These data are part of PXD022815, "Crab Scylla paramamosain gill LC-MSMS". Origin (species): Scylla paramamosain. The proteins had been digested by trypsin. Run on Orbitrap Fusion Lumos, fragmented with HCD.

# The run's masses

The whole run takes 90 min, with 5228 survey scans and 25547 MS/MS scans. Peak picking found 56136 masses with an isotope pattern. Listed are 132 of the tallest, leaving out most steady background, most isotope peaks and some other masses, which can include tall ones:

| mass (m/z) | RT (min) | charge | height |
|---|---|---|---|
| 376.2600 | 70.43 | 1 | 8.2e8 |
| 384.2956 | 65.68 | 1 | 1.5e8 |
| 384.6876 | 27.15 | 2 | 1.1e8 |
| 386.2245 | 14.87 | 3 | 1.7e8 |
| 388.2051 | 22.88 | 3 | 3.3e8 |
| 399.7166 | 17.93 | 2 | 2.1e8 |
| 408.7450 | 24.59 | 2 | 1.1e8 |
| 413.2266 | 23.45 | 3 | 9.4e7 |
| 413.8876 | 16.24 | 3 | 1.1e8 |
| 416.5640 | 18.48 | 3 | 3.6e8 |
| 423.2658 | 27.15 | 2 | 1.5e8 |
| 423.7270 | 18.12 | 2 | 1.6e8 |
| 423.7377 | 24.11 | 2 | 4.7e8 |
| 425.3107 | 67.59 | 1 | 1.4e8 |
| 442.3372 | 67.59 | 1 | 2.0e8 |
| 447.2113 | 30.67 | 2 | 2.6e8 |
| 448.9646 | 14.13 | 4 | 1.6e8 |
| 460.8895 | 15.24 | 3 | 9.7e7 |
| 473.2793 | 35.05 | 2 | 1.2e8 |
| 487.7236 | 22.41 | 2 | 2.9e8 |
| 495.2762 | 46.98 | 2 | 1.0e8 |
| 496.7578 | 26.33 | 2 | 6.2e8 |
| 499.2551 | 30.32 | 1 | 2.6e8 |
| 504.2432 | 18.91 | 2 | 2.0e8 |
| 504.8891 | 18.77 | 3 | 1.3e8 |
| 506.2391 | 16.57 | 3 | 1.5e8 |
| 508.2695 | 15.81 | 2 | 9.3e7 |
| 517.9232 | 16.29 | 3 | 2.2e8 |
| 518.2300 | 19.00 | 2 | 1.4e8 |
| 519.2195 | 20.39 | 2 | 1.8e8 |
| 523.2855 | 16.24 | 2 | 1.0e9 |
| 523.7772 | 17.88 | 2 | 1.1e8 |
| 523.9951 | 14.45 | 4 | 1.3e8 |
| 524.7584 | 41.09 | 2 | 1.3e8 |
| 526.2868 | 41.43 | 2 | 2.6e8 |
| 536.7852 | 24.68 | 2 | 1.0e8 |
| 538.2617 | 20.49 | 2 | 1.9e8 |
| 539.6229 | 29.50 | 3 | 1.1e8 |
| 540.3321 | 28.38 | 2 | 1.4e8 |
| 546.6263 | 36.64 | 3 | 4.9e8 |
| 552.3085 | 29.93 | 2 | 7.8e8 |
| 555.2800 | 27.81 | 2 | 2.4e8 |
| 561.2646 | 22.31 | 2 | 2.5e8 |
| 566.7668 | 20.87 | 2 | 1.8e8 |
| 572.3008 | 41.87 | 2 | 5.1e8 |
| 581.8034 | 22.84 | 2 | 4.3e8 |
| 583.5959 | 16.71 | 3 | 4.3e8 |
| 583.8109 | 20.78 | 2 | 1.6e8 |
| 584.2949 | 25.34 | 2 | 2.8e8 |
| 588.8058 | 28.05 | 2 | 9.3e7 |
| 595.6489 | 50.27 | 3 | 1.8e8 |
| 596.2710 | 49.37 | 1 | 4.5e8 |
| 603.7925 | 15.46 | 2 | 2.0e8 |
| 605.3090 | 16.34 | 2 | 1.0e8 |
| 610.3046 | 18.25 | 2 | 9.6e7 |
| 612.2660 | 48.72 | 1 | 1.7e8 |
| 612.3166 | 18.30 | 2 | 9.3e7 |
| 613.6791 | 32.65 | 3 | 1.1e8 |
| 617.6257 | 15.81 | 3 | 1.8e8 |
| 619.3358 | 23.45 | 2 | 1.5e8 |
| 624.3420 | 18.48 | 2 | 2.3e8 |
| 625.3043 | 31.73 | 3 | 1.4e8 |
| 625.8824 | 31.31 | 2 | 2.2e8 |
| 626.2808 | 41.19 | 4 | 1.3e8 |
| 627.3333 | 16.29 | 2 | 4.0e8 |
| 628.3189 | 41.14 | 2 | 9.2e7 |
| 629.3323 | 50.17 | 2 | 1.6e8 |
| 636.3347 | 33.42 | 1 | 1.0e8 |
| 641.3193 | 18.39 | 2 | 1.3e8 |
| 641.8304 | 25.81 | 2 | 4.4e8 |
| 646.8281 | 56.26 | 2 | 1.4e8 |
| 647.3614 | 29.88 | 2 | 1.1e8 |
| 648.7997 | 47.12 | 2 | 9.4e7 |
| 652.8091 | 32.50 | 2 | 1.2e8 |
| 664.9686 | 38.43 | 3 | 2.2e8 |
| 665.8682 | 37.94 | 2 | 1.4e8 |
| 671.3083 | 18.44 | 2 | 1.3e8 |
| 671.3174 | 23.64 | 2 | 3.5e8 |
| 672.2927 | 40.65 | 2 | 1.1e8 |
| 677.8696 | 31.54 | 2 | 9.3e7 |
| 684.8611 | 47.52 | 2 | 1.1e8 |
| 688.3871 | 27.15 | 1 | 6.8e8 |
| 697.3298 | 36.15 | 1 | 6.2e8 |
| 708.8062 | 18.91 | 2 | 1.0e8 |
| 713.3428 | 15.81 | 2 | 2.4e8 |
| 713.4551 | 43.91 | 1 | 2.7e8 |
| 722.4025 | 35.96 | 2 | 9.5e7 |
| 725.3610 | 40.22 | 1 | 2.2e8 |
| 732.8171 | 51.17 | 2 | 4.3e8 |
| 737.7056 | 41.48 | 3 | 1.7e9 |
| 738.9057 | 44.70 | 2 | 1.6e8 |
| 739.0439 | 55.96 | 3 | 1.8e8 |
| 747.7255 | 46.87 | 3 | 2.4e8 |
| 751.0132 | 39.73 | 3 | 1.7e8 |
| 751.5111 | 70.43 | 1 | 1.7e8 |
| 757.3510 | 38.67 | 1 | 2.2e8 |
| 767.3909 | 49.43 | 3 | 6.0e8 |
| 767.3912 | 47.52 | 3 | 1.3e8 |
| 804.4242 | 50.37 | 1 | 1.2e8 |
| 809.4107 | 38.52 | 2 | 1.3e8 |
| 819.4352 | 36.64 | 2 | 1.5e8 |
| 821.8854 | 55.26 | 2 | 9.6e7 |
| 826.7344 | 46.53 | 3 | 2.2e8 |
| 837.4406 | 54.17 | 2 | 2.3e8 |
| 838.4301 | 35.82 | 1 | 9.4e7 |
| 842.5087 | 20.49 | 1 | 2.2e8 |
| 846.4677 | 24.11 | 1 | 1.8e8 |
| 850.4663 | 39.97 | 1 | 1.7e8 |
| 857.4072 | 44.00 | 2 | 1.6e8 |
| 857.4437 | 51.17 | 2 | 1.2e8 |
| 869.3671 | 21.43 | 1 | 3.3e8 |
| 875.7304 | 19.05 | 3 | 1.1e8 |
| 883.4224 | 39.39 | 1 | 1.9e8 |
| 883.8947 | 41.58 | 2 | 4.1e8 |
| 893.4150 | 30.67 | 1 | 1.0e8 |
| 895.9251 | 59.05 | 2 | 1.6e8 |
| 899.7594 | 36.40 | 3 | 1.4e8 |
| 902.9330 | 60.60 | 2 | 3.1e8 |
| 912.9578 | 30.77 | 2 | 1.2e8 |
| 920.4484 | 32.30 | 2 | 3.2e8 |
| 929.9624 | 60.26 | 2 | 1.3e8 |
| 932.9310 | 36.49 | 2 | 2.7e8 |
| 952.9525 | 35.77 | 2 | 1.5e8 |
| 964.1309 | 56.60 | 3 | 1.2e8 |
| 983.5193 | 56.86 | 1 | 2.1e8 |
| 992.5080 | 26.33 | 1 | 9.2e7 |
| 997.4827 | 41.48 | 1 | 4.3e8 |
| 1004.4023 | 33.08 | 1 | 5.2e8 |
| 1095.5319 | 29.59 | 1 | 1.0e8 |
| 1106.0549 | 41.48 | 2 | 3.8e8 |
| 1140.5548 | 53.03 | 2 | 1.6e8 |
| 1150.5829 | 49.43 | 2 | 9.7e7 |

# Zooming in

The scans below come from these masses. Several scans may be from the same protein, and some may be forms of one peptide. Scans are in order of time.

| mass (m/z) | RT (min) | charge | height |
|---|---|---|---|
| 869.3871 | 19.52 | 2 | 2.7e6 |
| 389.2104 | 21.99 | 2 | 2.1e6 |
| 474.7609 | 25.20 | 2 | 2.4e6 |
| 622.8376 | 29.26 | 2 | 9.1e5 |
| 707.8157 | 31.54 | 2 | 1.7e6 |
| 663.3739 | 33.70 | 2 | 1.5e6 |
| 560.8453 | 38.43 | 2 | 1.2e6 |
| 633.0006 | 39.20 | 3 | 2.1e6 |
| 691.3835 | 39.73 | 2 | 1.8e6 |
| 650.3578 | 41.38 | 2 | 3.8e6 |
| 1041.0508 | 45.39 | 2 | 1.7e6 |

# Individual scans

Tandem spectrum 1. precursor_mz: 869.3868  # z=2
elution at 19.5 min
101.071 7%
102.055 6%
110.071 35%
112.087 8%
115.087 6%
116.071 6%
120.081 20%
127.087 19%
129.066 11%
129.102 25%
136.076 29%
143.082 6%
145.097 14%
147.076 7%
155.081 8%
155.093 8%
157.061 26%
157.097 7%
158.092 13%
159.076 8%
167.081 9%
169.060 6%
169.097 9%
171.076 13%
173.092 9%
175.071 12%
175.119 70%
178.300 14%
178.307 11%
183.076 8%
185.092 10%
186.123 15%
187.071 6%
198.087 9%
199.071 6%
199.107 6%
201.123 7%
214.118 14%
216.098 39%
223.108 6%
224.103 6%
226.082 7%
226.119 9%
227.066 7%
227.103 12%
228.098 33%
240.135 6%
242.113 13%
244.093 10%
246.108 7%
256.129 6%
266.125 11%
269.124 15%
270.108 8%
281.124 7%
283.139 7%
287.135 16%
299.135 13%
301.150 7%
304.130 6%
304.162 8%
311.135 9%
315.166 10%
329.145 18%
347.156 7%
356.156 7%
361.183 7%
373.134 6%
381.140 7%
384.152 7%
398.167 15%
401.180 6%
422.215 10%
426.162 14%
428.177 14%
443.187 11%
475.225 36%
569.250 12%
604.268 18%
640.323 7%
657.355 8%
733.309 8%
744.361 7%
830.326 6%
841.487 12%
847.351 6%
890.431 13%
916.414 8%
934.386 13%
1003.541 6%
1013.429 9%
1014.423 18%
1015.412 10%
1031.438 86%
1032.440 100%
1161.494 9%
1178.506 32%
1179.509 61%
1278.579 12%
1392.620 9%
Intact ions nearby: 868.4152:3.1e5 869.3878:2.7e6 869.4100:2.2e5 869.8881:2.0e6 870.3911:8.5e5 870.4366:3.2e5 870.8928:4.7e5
Top candidate: SSATNVFPSNEEGNER, 99%
Peak annotations:
175.119,y_1
304.162,y_2
475.225,y_4
604.268,y_5
733.309,y_6
847.351,y_7
934.386,y_8
1031.438,y_9
1178.506,y_10
175.071,b_2
246.108,b_3
347.156,b_4
158.092,y_1-NH3
287.135,y_2-NH3
401.180,y_3-NH3
830.326,y_7-NH3
1013.429,y_9-H2O
157.061,b_2-H2O
228.098,b_3-H2O
329.145,b_4-H2O
443.187,b_5-H2O
147.076,a_2
281.124,int PSN-H2O
299.135,int PSN
315.166,int TNV
373.134,int NEE
428.177,int PSNE
102.055,immonium E
112.087,immonium R-NH3
120.081,immonium F
1032.440,y_9 isotope

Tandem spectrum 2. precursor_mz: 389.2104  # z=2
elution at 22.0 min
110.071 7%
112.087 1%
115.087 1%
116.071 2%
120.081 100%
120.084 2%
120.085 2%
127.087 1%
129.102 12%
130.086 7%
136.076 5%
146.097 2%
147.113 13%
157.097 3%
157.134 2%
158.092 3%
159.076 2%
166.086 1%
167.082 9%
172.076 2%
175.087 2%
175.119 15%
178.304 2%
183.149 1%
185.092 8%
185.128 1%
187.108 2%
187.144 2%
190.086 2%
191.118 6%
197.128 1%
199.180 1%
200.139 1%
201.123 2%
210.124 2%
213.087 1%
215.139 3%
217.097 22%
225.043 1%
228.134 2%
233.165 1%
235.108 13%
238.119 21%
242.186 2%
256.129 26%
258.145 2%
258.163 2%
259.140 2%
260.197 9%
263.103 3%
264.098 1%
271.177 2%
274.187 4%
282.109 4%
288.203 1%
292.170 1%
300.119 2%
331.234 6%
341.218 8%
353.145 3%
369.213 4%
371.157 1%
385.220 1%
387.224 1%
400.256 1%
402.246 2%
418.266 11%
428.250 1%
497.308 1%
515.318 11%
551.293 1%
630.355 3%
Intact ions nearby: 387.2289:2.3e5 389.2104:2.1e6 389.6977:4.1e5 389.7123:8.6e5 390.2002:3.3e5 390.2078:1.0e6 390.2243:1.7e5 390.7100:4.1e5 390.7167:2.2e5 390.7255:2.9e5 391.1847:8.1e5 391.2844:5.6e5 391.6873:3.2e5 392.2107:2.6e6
Top candidate: FDPSALK, 95%
Peak annotations:
147.113,y_1
260.197,y_2
331.234,y_3
418.266,y_4
515.318,y_5
258.163,y_5++
263.103,b_2
129.102,y_1-H2O
130.086,y_1-NH3
242.186,y_2-H2O
400.256,y_4-H2O
201.123,y_4-NH3++
497.308,y_5-H2O
235.108,a_2
157.097,int PS-CO
157.134,int AL-CO
159.076,int SA
167.082,int PS-H2O
185.092,int PS
185.128,int AL
213.087,int DP
238.119,int PSA-H2O
256.129,int PSA
282.109,int DPS-H2O
300.119,int DPS
369.213,int PSAL
371.157,int DPSA
120.081,immonium F

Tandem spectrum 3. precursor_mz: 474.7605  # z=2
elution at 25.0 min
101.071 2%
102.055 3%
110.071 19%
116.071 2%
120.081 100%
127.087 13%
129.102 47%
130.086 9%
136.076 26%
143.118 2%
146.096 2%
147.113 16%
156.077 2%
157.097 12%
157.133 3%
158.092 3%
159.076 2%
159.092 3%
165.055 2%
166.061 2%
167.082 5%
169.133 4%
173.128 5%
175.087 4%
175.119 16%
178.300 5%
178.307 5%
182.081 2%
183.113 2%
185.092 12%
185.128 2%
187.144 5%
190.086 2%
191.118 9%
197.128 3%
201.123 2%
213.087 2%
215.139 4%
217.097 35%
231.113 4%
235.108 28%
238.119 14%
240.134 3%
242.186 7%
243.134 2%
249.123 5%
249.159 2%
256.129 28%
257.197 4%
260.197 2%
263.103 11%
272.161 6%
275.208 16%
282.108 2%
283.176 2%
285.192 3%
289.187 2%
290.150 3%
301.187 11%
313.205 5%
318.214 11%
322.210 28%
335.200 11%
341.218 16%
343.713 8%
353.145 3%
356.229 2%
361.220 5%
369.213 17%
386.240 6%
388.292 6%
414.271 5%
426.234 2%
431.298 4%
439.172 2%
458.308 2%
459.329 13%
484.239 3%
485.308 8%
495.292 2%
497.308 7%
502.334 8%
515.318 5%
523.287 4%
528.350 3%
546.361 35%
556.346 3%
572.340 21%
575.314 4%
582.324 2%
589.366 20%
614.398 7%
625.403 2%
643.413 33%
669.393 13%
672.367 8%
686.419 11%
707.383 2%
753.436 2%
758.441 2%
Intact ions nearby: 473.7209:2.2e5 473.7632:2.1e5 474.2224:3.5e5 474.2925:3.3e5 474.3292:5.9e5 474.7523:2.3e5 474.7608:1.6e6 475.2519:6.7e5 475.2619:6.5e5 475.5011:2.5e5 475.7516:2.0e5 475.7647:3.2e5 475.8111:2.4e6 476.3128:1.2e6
Top candidate: (+43.01)-FDPSALKK, 50%; FDPSALK(+43.01)K, 35%
Peak annotations, taking the likeliest candidate:
147.113,y_1
275.208,y_2
388.292,y_3
459.329,y_4
546.361,y_5
643.413,y_6
322.210,y_6++
758.441,y_7
129.102,y_1-H2O
130.086,y_1-NH3
257.197,y_2-H2O
528.350,y_5-H2O
625.403,y_6-H2O
313.205,y_6-H2O++
238.119,int PSA-H2O
256.129,int PSA
272.161,int SAL
369.213,int PSAL
497.308,int PSALK
120.081,immonium F

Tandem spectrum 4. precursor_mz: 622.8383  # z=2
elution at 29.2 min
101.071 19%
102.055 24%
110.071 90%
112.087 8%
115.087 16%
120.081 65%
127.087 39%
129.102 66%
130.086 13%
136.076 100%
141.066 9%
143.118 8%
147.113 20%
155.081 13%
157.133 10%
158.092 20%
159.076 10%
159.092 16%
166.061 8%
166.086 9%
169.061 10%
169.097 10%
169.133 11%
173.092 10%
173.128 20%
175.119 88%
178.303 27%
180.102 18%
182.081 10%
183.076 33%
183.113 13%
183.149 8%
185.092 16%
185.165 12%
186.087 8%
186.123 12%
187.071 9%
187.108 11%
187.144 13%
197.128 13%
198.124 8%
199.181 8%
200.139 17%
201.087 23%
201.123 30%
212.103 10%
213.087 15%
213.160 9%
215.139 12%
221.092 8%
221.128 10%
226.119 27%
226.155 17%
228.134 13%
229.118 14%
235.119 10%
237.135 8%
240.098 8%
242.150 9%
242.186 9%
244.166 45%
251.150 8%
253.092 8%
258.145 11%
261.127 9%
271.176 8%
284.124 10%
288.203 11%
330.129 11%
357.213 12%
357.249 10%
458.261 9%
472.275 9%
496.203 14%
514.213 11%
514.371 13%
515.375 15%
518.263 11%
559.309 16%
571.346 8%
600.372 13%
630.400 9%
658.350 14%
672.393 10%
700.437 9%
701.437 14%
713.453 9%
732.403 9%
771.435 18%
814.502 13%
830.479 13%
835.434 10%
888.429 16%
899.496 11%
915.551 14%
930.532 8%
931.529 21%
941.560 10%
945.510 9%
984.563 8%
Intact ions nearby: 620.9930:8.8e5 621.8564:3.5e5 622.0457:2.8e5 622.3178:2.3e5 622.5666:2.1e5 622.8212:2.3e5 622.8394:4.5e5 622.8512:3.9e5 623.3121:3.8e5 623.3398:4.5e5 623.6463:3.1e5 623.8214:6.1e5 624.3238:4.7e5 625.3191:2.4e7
Top candidate: (+42.01)-SAETTLKDLPK, 99%
Peak annotations:
147.113,y_1
244.166,y_2
357.249,y_3
472.275,y_4
600.372,y_5
713.453,y_6
814.502,y_7
915.551,y_8
201.087,b_2
330.129,b_3
888.429,b_8
129.102,y_1-H2O
130.086,y_1-NH3
226.155,y_2-H2O
183.076,b_2-H2O
514.213,b_5-H2O
102.055,a_1
173.092,a_2

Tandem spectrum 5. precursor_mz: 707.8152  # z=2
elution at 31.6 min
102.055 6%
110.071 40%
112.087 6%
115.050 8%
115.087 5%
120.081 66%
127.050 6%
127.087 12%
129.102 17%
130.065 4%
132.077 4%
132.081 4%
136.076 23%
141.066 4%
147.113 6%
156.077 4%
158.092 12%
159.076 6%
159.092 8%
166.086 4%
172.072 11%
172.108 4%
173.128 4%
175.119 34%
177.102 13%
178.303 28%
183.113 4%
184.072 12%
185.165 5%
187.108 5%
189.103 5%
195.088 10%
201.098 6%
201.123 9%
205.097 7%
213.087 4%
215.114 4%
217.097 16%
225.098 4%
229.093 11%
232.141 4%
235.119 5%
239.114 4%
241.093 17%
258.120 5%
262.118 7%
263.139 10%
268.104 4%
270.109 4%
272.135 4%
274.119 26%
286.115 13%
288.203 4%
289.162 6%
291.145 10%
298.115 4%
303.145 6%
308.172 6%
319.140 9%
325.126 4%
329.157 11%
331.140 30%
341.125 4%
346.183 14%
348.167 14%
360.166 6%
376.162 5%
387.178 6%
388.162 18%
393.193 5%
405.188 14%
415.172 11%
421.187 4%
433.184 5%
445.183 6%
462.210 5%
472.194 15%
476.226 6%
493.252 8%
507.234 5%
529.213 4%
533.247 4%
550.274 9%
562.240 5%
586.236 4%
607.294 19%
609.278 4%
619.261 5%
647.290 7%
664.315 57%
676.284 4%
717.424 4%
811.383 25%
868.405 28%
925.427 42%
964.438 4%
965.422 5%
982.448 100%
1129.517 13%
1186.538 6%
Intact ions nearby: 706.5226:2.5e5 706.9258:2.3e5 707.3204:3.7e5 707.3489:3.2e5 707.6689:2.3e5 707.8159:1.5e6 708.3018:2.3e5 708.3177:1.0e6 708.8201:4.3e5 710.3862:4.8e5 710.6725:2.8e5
Top candidate: GGGGGFGGGFGGGFGGGR, 99%
Peak annotations:
175.119,y_1
232.141,y_2
289.162,y_3
346.183,y_4
493.252,y_5
550.274,y_6
607.294,y_7
664.315,y_8
811.383,y_9
868.405,y_10
925.427,y_11
982.448,y_12
1129.517,y_13
1186.538,y_14
115.050,b_2
172.072,b_3
229.093,b_4
286.115,b_5
433.184,b_6
158.092,y_1-NH3
215.114,y_2-NH3
272.135,y_3-NH3
329.157,y_4-NH3
476.226,y_5-NH3
533.247,y_6-NH3
647.290,y_8-NH3
965.422,y_12-NH3
268.104,b_5-H2O
415.172,b_6-H2O
472.194,b_7-H2O
529.213,b_8-H2O
586.236,b_9-H2O
201.098,a_4
258.120,a_5
405.188,a_6
177.102,int GF-CO
205.097,int GF
262.118,int GGF
319.140,int GGGF
112.087,immonium R-NH3
120.081,immonium F

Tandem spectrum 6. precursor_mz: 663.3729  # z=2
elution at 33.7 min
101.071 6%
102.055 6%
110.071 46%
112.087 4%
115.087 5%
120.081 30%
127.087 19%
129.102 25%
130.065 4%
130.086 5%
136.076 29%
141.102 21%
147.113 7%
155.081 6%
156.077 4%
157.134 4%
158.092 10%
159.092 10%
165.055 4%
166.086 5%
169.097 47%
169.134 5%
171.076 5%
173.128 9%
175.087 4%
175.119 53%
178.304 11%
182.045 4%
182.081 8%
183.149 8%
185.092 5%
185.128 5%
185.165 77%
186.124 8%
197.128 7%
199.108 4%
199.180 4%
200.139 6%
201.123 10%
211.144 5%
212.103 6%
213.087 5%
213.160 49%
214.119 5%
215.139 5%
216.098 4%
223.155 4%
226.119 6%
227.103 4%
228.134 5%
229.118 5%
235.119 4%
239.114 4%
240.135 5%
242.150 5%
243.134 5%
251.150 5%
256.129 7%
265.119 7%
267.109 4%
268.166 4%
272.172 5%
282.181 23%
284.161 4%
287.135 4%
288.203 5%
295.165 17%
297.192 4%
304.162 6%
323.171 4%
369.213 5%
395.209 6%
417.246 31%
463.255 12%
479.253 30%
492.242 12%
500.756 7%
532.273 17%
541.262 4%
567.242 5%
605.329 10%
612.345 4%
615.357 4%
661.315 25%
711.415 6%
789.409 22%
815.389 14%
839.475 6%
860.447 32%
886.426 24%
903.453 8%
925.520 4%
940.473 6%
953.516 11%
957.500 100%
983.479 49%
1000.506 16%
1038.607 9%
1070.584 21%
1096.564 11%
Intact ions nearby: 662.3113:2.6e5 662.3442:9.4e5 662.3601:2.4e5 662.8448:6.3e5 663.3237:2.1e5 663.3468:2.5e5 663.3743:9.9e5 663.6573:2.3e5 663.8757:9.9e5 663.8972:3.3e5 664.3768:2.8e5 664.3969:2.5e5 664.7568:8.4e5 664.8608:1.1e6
Top candidate: unidentified

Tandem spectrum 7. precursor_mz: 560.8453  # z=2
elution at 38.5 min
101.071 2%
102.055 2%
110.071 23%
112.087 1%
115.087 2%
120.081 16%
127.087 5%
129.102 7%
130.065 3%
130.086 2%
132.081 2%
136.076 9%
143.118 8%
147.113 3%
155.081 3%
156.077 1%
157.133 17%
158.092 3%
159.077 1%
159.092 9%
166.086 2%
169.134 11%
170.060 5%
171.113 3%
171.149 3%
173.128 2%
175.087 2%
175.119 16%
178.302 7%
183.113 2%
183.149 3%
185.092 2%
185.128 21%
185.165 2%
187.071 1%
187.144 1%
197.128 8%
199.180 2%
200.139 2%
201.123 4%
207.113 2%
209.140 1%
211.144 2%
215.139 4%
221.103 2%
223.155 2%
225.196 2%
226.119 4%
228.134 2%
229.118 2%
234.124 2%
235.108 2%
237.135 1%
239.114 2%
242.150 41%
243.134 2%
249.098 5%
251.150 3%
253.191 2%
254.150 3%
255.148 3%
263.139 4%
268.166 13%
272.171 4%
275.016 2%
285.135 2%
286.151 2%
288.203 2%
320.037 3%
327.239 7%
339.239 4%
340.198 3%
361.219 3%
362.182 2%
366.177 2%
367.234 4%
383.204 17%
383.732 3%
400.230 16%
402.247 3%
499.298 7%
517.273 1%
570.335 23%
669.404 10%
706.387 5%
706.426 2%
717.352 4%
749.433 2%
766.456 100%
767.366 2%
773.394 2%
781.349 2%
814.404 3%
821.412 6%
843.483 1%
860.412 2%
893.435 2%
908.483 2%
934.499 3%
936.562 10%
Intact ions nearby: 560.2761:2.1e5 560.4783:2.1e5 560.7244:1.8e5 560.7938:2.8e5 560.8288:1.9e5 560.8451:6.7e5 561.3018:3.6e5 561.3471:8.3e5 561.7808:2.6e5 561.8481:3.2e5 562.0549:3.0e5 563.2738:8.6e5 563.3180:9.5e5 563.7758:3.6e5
Top candidate: ALGLPVAVPQR, 99%
Peak annotations:
175.119,y_1
400.230,y_3
499.298,y_4
570.335,y_5
669.404,y_6
766.456,y_7
383.732,y_7++
936.562,y_9
185.128,b_2
242.150,b_3
158.092,y_1-NH3
286.151,y_2-NH3
383.204,y_3-NH3
749.433,y_7-NH3
157.133,a_2
143.118,int LG-CO
169.134,int PV-CO
171.113,int LG
183.149,int LP-CO
197.128,int PV
211.144,int LP
226.119,int PQ
268.166,int GLP
367.234,int GLPV
101.071,immonium Q
112.087,immonium R-NH3

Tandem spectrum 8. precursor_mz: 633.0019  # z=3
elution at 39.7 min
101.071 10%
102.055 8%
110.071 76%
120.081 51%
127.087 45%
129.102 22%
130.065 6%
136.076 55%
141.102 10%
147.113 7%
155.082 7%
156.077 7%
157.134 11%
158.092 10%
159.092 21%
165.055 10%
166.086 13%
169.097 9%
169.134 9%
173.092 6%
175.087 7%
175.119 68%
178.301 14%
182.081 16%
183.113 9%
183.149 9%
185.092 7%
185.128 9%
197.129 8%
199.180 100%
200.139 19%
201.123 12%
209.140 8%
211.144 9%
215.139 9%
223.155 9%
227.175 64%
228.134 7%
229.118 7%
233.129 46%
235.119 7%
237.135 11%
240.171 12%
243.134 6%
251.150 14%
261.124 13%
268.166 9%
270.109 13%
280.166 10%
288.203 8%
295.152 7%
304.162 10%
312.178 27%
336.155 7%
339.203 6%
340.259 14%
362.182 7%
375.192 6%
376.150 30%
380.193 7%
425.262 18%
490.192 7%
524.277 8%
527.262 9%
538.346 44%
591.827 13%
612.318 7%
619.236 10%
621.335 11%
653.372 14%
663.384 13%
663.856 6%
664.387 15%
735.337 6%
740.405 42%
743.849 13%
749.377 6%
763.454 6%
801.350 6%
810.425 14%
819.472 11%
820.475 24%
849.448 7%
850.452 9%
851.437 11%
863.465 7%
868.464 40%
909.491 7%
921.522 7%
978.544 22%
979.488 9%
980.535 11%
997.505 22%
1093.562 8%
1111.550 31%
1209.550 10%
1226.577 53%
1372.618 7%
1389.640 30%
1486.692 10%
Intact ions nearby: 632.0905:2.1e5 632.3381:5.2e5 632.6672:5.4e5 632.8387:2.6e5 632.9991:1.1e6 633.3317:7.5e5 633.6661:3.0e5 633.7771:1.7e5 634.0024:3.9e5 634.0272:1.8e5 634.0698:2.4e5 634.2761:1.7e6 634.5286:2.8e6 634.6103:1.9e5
Top candidate: IILAPYDNEQSDLLHR, 90%
Peak annotations:
175.119,y_1
312.178,y_2
425.262,y_3
538.346,y_4
653.372,y_5
740.405,y_6
868.464,y_7
997.505,y_8
1111.550,y_9
1226.577,y_10
1389.640,y_11
1486.692,y_12
743.849,y_12++
227.175,b_2
340.259,b_3
158.092,y_1-NH3
295.152,y_2-NH3
850.452,y_7-H2O
851.437,y_7-NH3
979.488,y_8-H2O
1209.550,y_10-NH3
1372.618,y_11-NH3
735.337,y_12-NH3++
199.180,a_2
141.102,int AP-CO
157.134,int LA-CO
169.097,int AP
185.128,int LA
201.123,int DL-CO
223.155,int LH-CO
229.118,int DL
233.129,int PY-CO
251.150,int LH
261.124,int PY
376.150,int PYD
490.192,int PYDN
619.236,int PYDNE
101.071,immonium Q
102.055,immonium E
110.071,immonium H
136.076,immonium Y

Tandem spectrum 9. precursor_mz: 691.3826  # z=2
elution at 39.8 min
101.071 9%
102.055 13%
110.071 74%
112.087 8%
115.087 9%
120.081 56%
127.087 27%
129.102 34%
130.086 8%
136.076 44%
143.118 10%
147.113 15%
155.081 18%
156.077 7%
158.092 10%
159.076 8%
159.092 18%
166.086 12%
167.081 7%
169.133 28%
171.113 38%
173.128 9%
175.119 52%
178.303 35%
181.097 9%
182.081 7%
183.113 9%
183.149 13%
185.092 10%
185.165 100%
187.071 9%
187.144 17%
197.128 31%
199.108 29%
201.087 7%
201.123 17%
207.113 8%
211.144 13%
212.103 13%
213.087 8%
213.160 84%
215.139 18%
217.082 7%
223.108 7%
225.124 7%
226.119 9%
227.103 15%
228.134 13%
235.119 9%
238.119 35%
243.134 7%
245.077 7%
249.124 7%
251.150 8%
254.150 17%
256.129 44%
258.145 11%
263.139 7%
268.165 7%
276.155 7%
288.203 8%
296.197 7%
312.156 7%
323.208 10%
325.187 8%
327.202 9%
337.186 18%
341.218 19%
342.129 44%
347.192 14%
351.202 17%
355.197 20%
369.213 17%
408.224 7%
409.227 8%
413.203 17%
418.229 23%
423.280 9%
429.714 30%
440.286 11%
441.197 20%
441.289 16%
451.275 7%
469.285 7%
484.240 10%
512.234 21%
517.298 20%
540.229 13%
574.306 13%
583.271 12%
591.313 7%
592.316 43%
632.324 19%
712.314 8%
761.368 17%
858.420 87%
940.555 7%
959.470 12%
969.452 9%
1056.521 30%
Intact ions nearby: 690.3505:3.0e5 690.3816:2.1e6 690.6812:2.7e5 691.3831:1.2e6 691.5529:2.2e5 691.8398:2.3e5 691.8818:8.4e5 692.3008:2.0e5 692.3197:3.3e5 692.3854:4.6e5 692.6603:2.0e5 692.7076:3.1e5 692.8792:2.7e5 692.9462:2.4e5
Top candidate: IVLPTPEDVAAEK, 99%
Peak annotations:
147.113,y_1
276.155,y_2
347.192,y_3
418.229,y_4
517.298,y_5
632.324,y_6
761.368,y_7
858.420,y_8
429.714,y_8++
959.470,y_9
1056.521,y_10
213.160,b_2
129.102,y_1-H2O
130.086,y_1-NH3
258.145,y_2-H2O
185.165,a_2
342.129,int PED
441.197,int PEDV
512.234,int PEDVA
540.229,int PTPED
583.271,int PEDVAA
102.055,immonium E

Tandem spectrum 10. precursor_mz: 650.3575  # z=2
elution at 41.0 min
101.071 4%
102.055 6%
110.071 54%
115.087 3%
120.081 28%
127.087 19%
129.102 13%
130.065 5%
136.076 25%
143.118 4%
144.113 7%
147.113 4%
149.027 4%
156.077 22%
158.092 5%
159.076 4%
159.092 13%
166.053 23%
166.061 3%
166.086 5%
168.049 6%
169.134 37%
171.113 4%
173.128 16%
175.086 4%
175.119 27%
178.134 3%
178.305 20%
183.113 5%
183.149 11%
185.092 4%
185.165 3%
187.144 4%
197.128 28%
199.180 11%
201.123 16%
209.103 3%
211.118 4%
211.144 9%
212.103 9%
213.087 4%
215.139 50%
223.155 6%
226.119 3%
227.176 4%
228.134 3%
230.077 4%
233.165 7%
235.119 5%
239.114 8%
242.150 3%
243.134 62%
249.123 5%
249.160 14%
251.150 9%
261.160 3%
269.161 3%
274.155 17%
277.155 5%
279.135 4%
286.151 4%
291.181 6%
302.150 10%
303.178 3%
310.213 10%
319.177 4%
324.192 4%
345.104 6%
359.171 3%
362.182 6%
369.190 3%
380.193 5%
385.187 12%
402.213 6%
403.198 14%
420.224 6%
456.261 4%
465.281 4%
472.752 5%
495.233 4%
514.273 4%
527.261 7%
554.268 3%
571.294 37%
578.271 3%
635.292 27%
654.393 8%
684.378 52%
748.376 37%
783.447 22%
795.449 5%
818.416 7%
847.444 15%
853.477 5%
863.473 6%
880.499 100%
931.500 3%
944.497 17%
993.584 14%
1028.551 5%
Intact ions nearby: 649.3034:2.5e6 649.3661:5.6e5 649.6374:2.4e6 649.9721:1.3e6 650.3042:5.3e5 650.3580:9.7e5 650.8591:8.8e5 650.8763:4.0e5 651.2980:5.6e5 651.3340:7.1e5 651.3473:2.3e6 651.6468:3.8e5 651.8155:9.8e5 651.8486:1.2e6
Top candidate: LELPVLGQM(+15.99)QR, 99%
Peak annotations:
175.119,y_1
303.178,y_2
578.271,y_4
635.292,y_5
748.376,y_6
847.444,y_7
944.497,y_8
472.752,y_8++
243.134,b_2
158.092,y_1-NH3
286.151,y_2-NH3
514.273,y_4-CH4SO
571.294,y_5-CH4SO
684.378,y_6-CH4SO
783.447,y_7-CH4SO
880.499,y_8-CH4SO
993.584,y_9-CH4SO
215.139,a_2
310.213,int LPV
101.071,immonium Q
102.055,immonium E

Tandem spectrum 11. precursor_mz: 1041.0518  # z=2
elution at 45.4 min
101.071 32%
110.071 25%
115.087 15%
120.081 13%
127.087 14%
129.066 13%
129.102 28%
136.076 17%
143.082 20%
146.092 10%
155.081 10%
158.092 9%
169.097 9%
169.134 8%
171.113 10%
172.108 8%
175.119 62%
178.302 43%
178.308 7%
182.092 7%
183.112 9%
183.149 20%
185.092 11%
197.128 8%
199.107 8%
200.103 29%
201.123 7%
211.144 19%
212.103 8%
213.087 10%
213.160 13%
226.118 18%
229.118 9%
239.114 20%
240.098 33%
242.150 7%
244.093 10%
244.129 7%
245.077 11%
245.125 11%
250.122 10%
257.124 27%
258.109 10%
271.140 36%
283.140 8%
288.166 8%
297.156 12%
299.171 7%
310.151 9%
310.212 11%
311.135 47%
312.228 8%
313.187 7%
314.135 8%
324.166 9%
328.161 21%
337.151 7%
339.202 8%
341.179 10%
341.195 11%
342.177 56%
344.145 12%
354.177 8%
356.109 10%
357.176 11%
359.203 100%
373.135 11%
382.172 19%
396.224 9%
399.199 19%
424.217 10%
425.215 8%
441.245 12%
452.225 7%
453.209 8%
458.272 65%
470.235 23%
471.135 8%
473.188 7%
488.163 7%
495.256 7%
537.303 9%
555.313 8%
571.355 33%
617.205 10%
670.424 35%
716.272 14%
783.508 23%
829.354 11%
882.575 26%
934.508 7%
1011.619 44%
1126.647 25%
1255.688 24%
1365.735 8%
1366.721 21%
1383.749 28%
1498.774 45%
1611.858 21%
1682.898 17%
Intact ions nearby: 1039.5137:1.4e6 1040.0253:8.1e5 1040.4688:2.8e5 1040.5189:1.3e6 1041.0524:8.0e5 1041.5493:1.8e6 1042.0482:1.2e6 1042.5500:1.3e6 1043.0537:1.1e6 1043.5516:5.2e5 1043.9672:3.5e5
Top candidate: AAQQAIDQEDEVLVIVPSR, 75%
Peak annotations:
175.119,y_1
359.203,y_3
458.272,y_4
571.355,y_5
670.424,y_6
783.508,y_7
882.575,y_8
1011.619,y_9
1126.647,y_10
1255.688,y_11
1383.749,y_12
1498.774,y_13
1611.858,y_14
1682.898,y_15
143.082,b_2
271.140,b_3
399.199,b_4
470.235,b_5
158.092,y_1-NH3
245.125,y_2-NH3
341.195,y_3-H2O
342.177,y_3-NH3
441.245,y_4-NH3
555.313,y_10-NH3++
1365.735,y_12-H2O
1366.721,y_12-NH3
382.172,b_4-NH3
452.225,b_5-H2O
453.209,b_5-NH3
115.087,a_2
169.134,int VP-CO
172.108,int AQ-CO
185.092,int PS
197.128,int VP
200.103,int AQ
201.123,int ID-CO
213.160,int VL
229.118,int ID
240.098,int QE-H2O
244.093,int DQ
245.077,int ED
257.124,int QQ
258.109,int QE
310.212,int IVP
312.228,int VLV
313.187,int QAI
328.161,int AQQ
344.145,int DEV
357.176,int IDQ
373.135,int DQE
473.188,int EDEV
488.163,int DQED
101.071,immonium Q

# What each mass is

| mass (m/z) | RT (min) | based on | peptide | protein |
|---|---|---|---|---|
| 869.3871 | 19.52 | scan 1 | SSATNVFPSNEEGNER | PCI domain-containing protein (A0AAW0T6E4) |
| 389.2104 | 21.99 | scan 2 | FDPSALK | Thymosin beta (A0AAW0U5T2) |
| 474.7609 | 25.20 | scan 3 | (+43.01)-FDPSALKK (site uncertain) | Thymosin beta (A0AAW0U5T2) |
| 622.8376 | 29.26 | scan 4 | (+42.01)-SAETTLKDLPK | Thymosin beta (A0AAW0U5T2) |
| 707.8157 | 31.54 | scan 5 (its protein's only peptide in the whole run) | GGGGGFGGGFGGGFGGGR | Uncharacterized protein (A0AAW0U7Y3) (rests on one peptide) |
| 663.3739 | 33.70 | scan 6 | unlabelled | - |
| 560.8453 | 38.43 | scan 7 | ALGLPVAVPQR | Nucleoside phosphorylase domain-containing protein (A0AAW0U0D3) |
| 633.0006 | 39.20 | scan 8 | IILAPYDNEQSDLLHR | PCI domain-containing protein (A0AAW0T6E4) |
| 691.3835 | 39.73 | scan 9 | IVLPTPEDVAAEK | a variant or close relative of Thymosin beta (A0AAW0U5T2) |
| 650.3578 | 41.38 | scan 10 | LELPVLGQM(+15.99)QR | Nucleoside phosphorylase domain-containing protein (A0AAW0U0D3) |
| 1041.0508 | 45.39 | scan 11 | AAQQAIDQEDEVLVIVPSR (uncertain) | - |

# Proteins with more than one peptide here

- Scans 1 and 8: 2 peptides of PCI domain-containing protein (O3P69_011375, A0AAW0T6E4). These scans cover residues 315-330 and 371-386 of its 497 residues.
- Scans 2, 3, 4 and 9: 4 peptides of Thymosin beta (O3P69_006368, A0AAW0U5T2) or of its close relatives.
- Scans 7 and 10: 2 peptides of Nucleoside phosphorylase domain-containing protein (O3P69_014619, A0AAW0U0D3). These scans cover residues 190-200 and 329-339 of its 362 residues.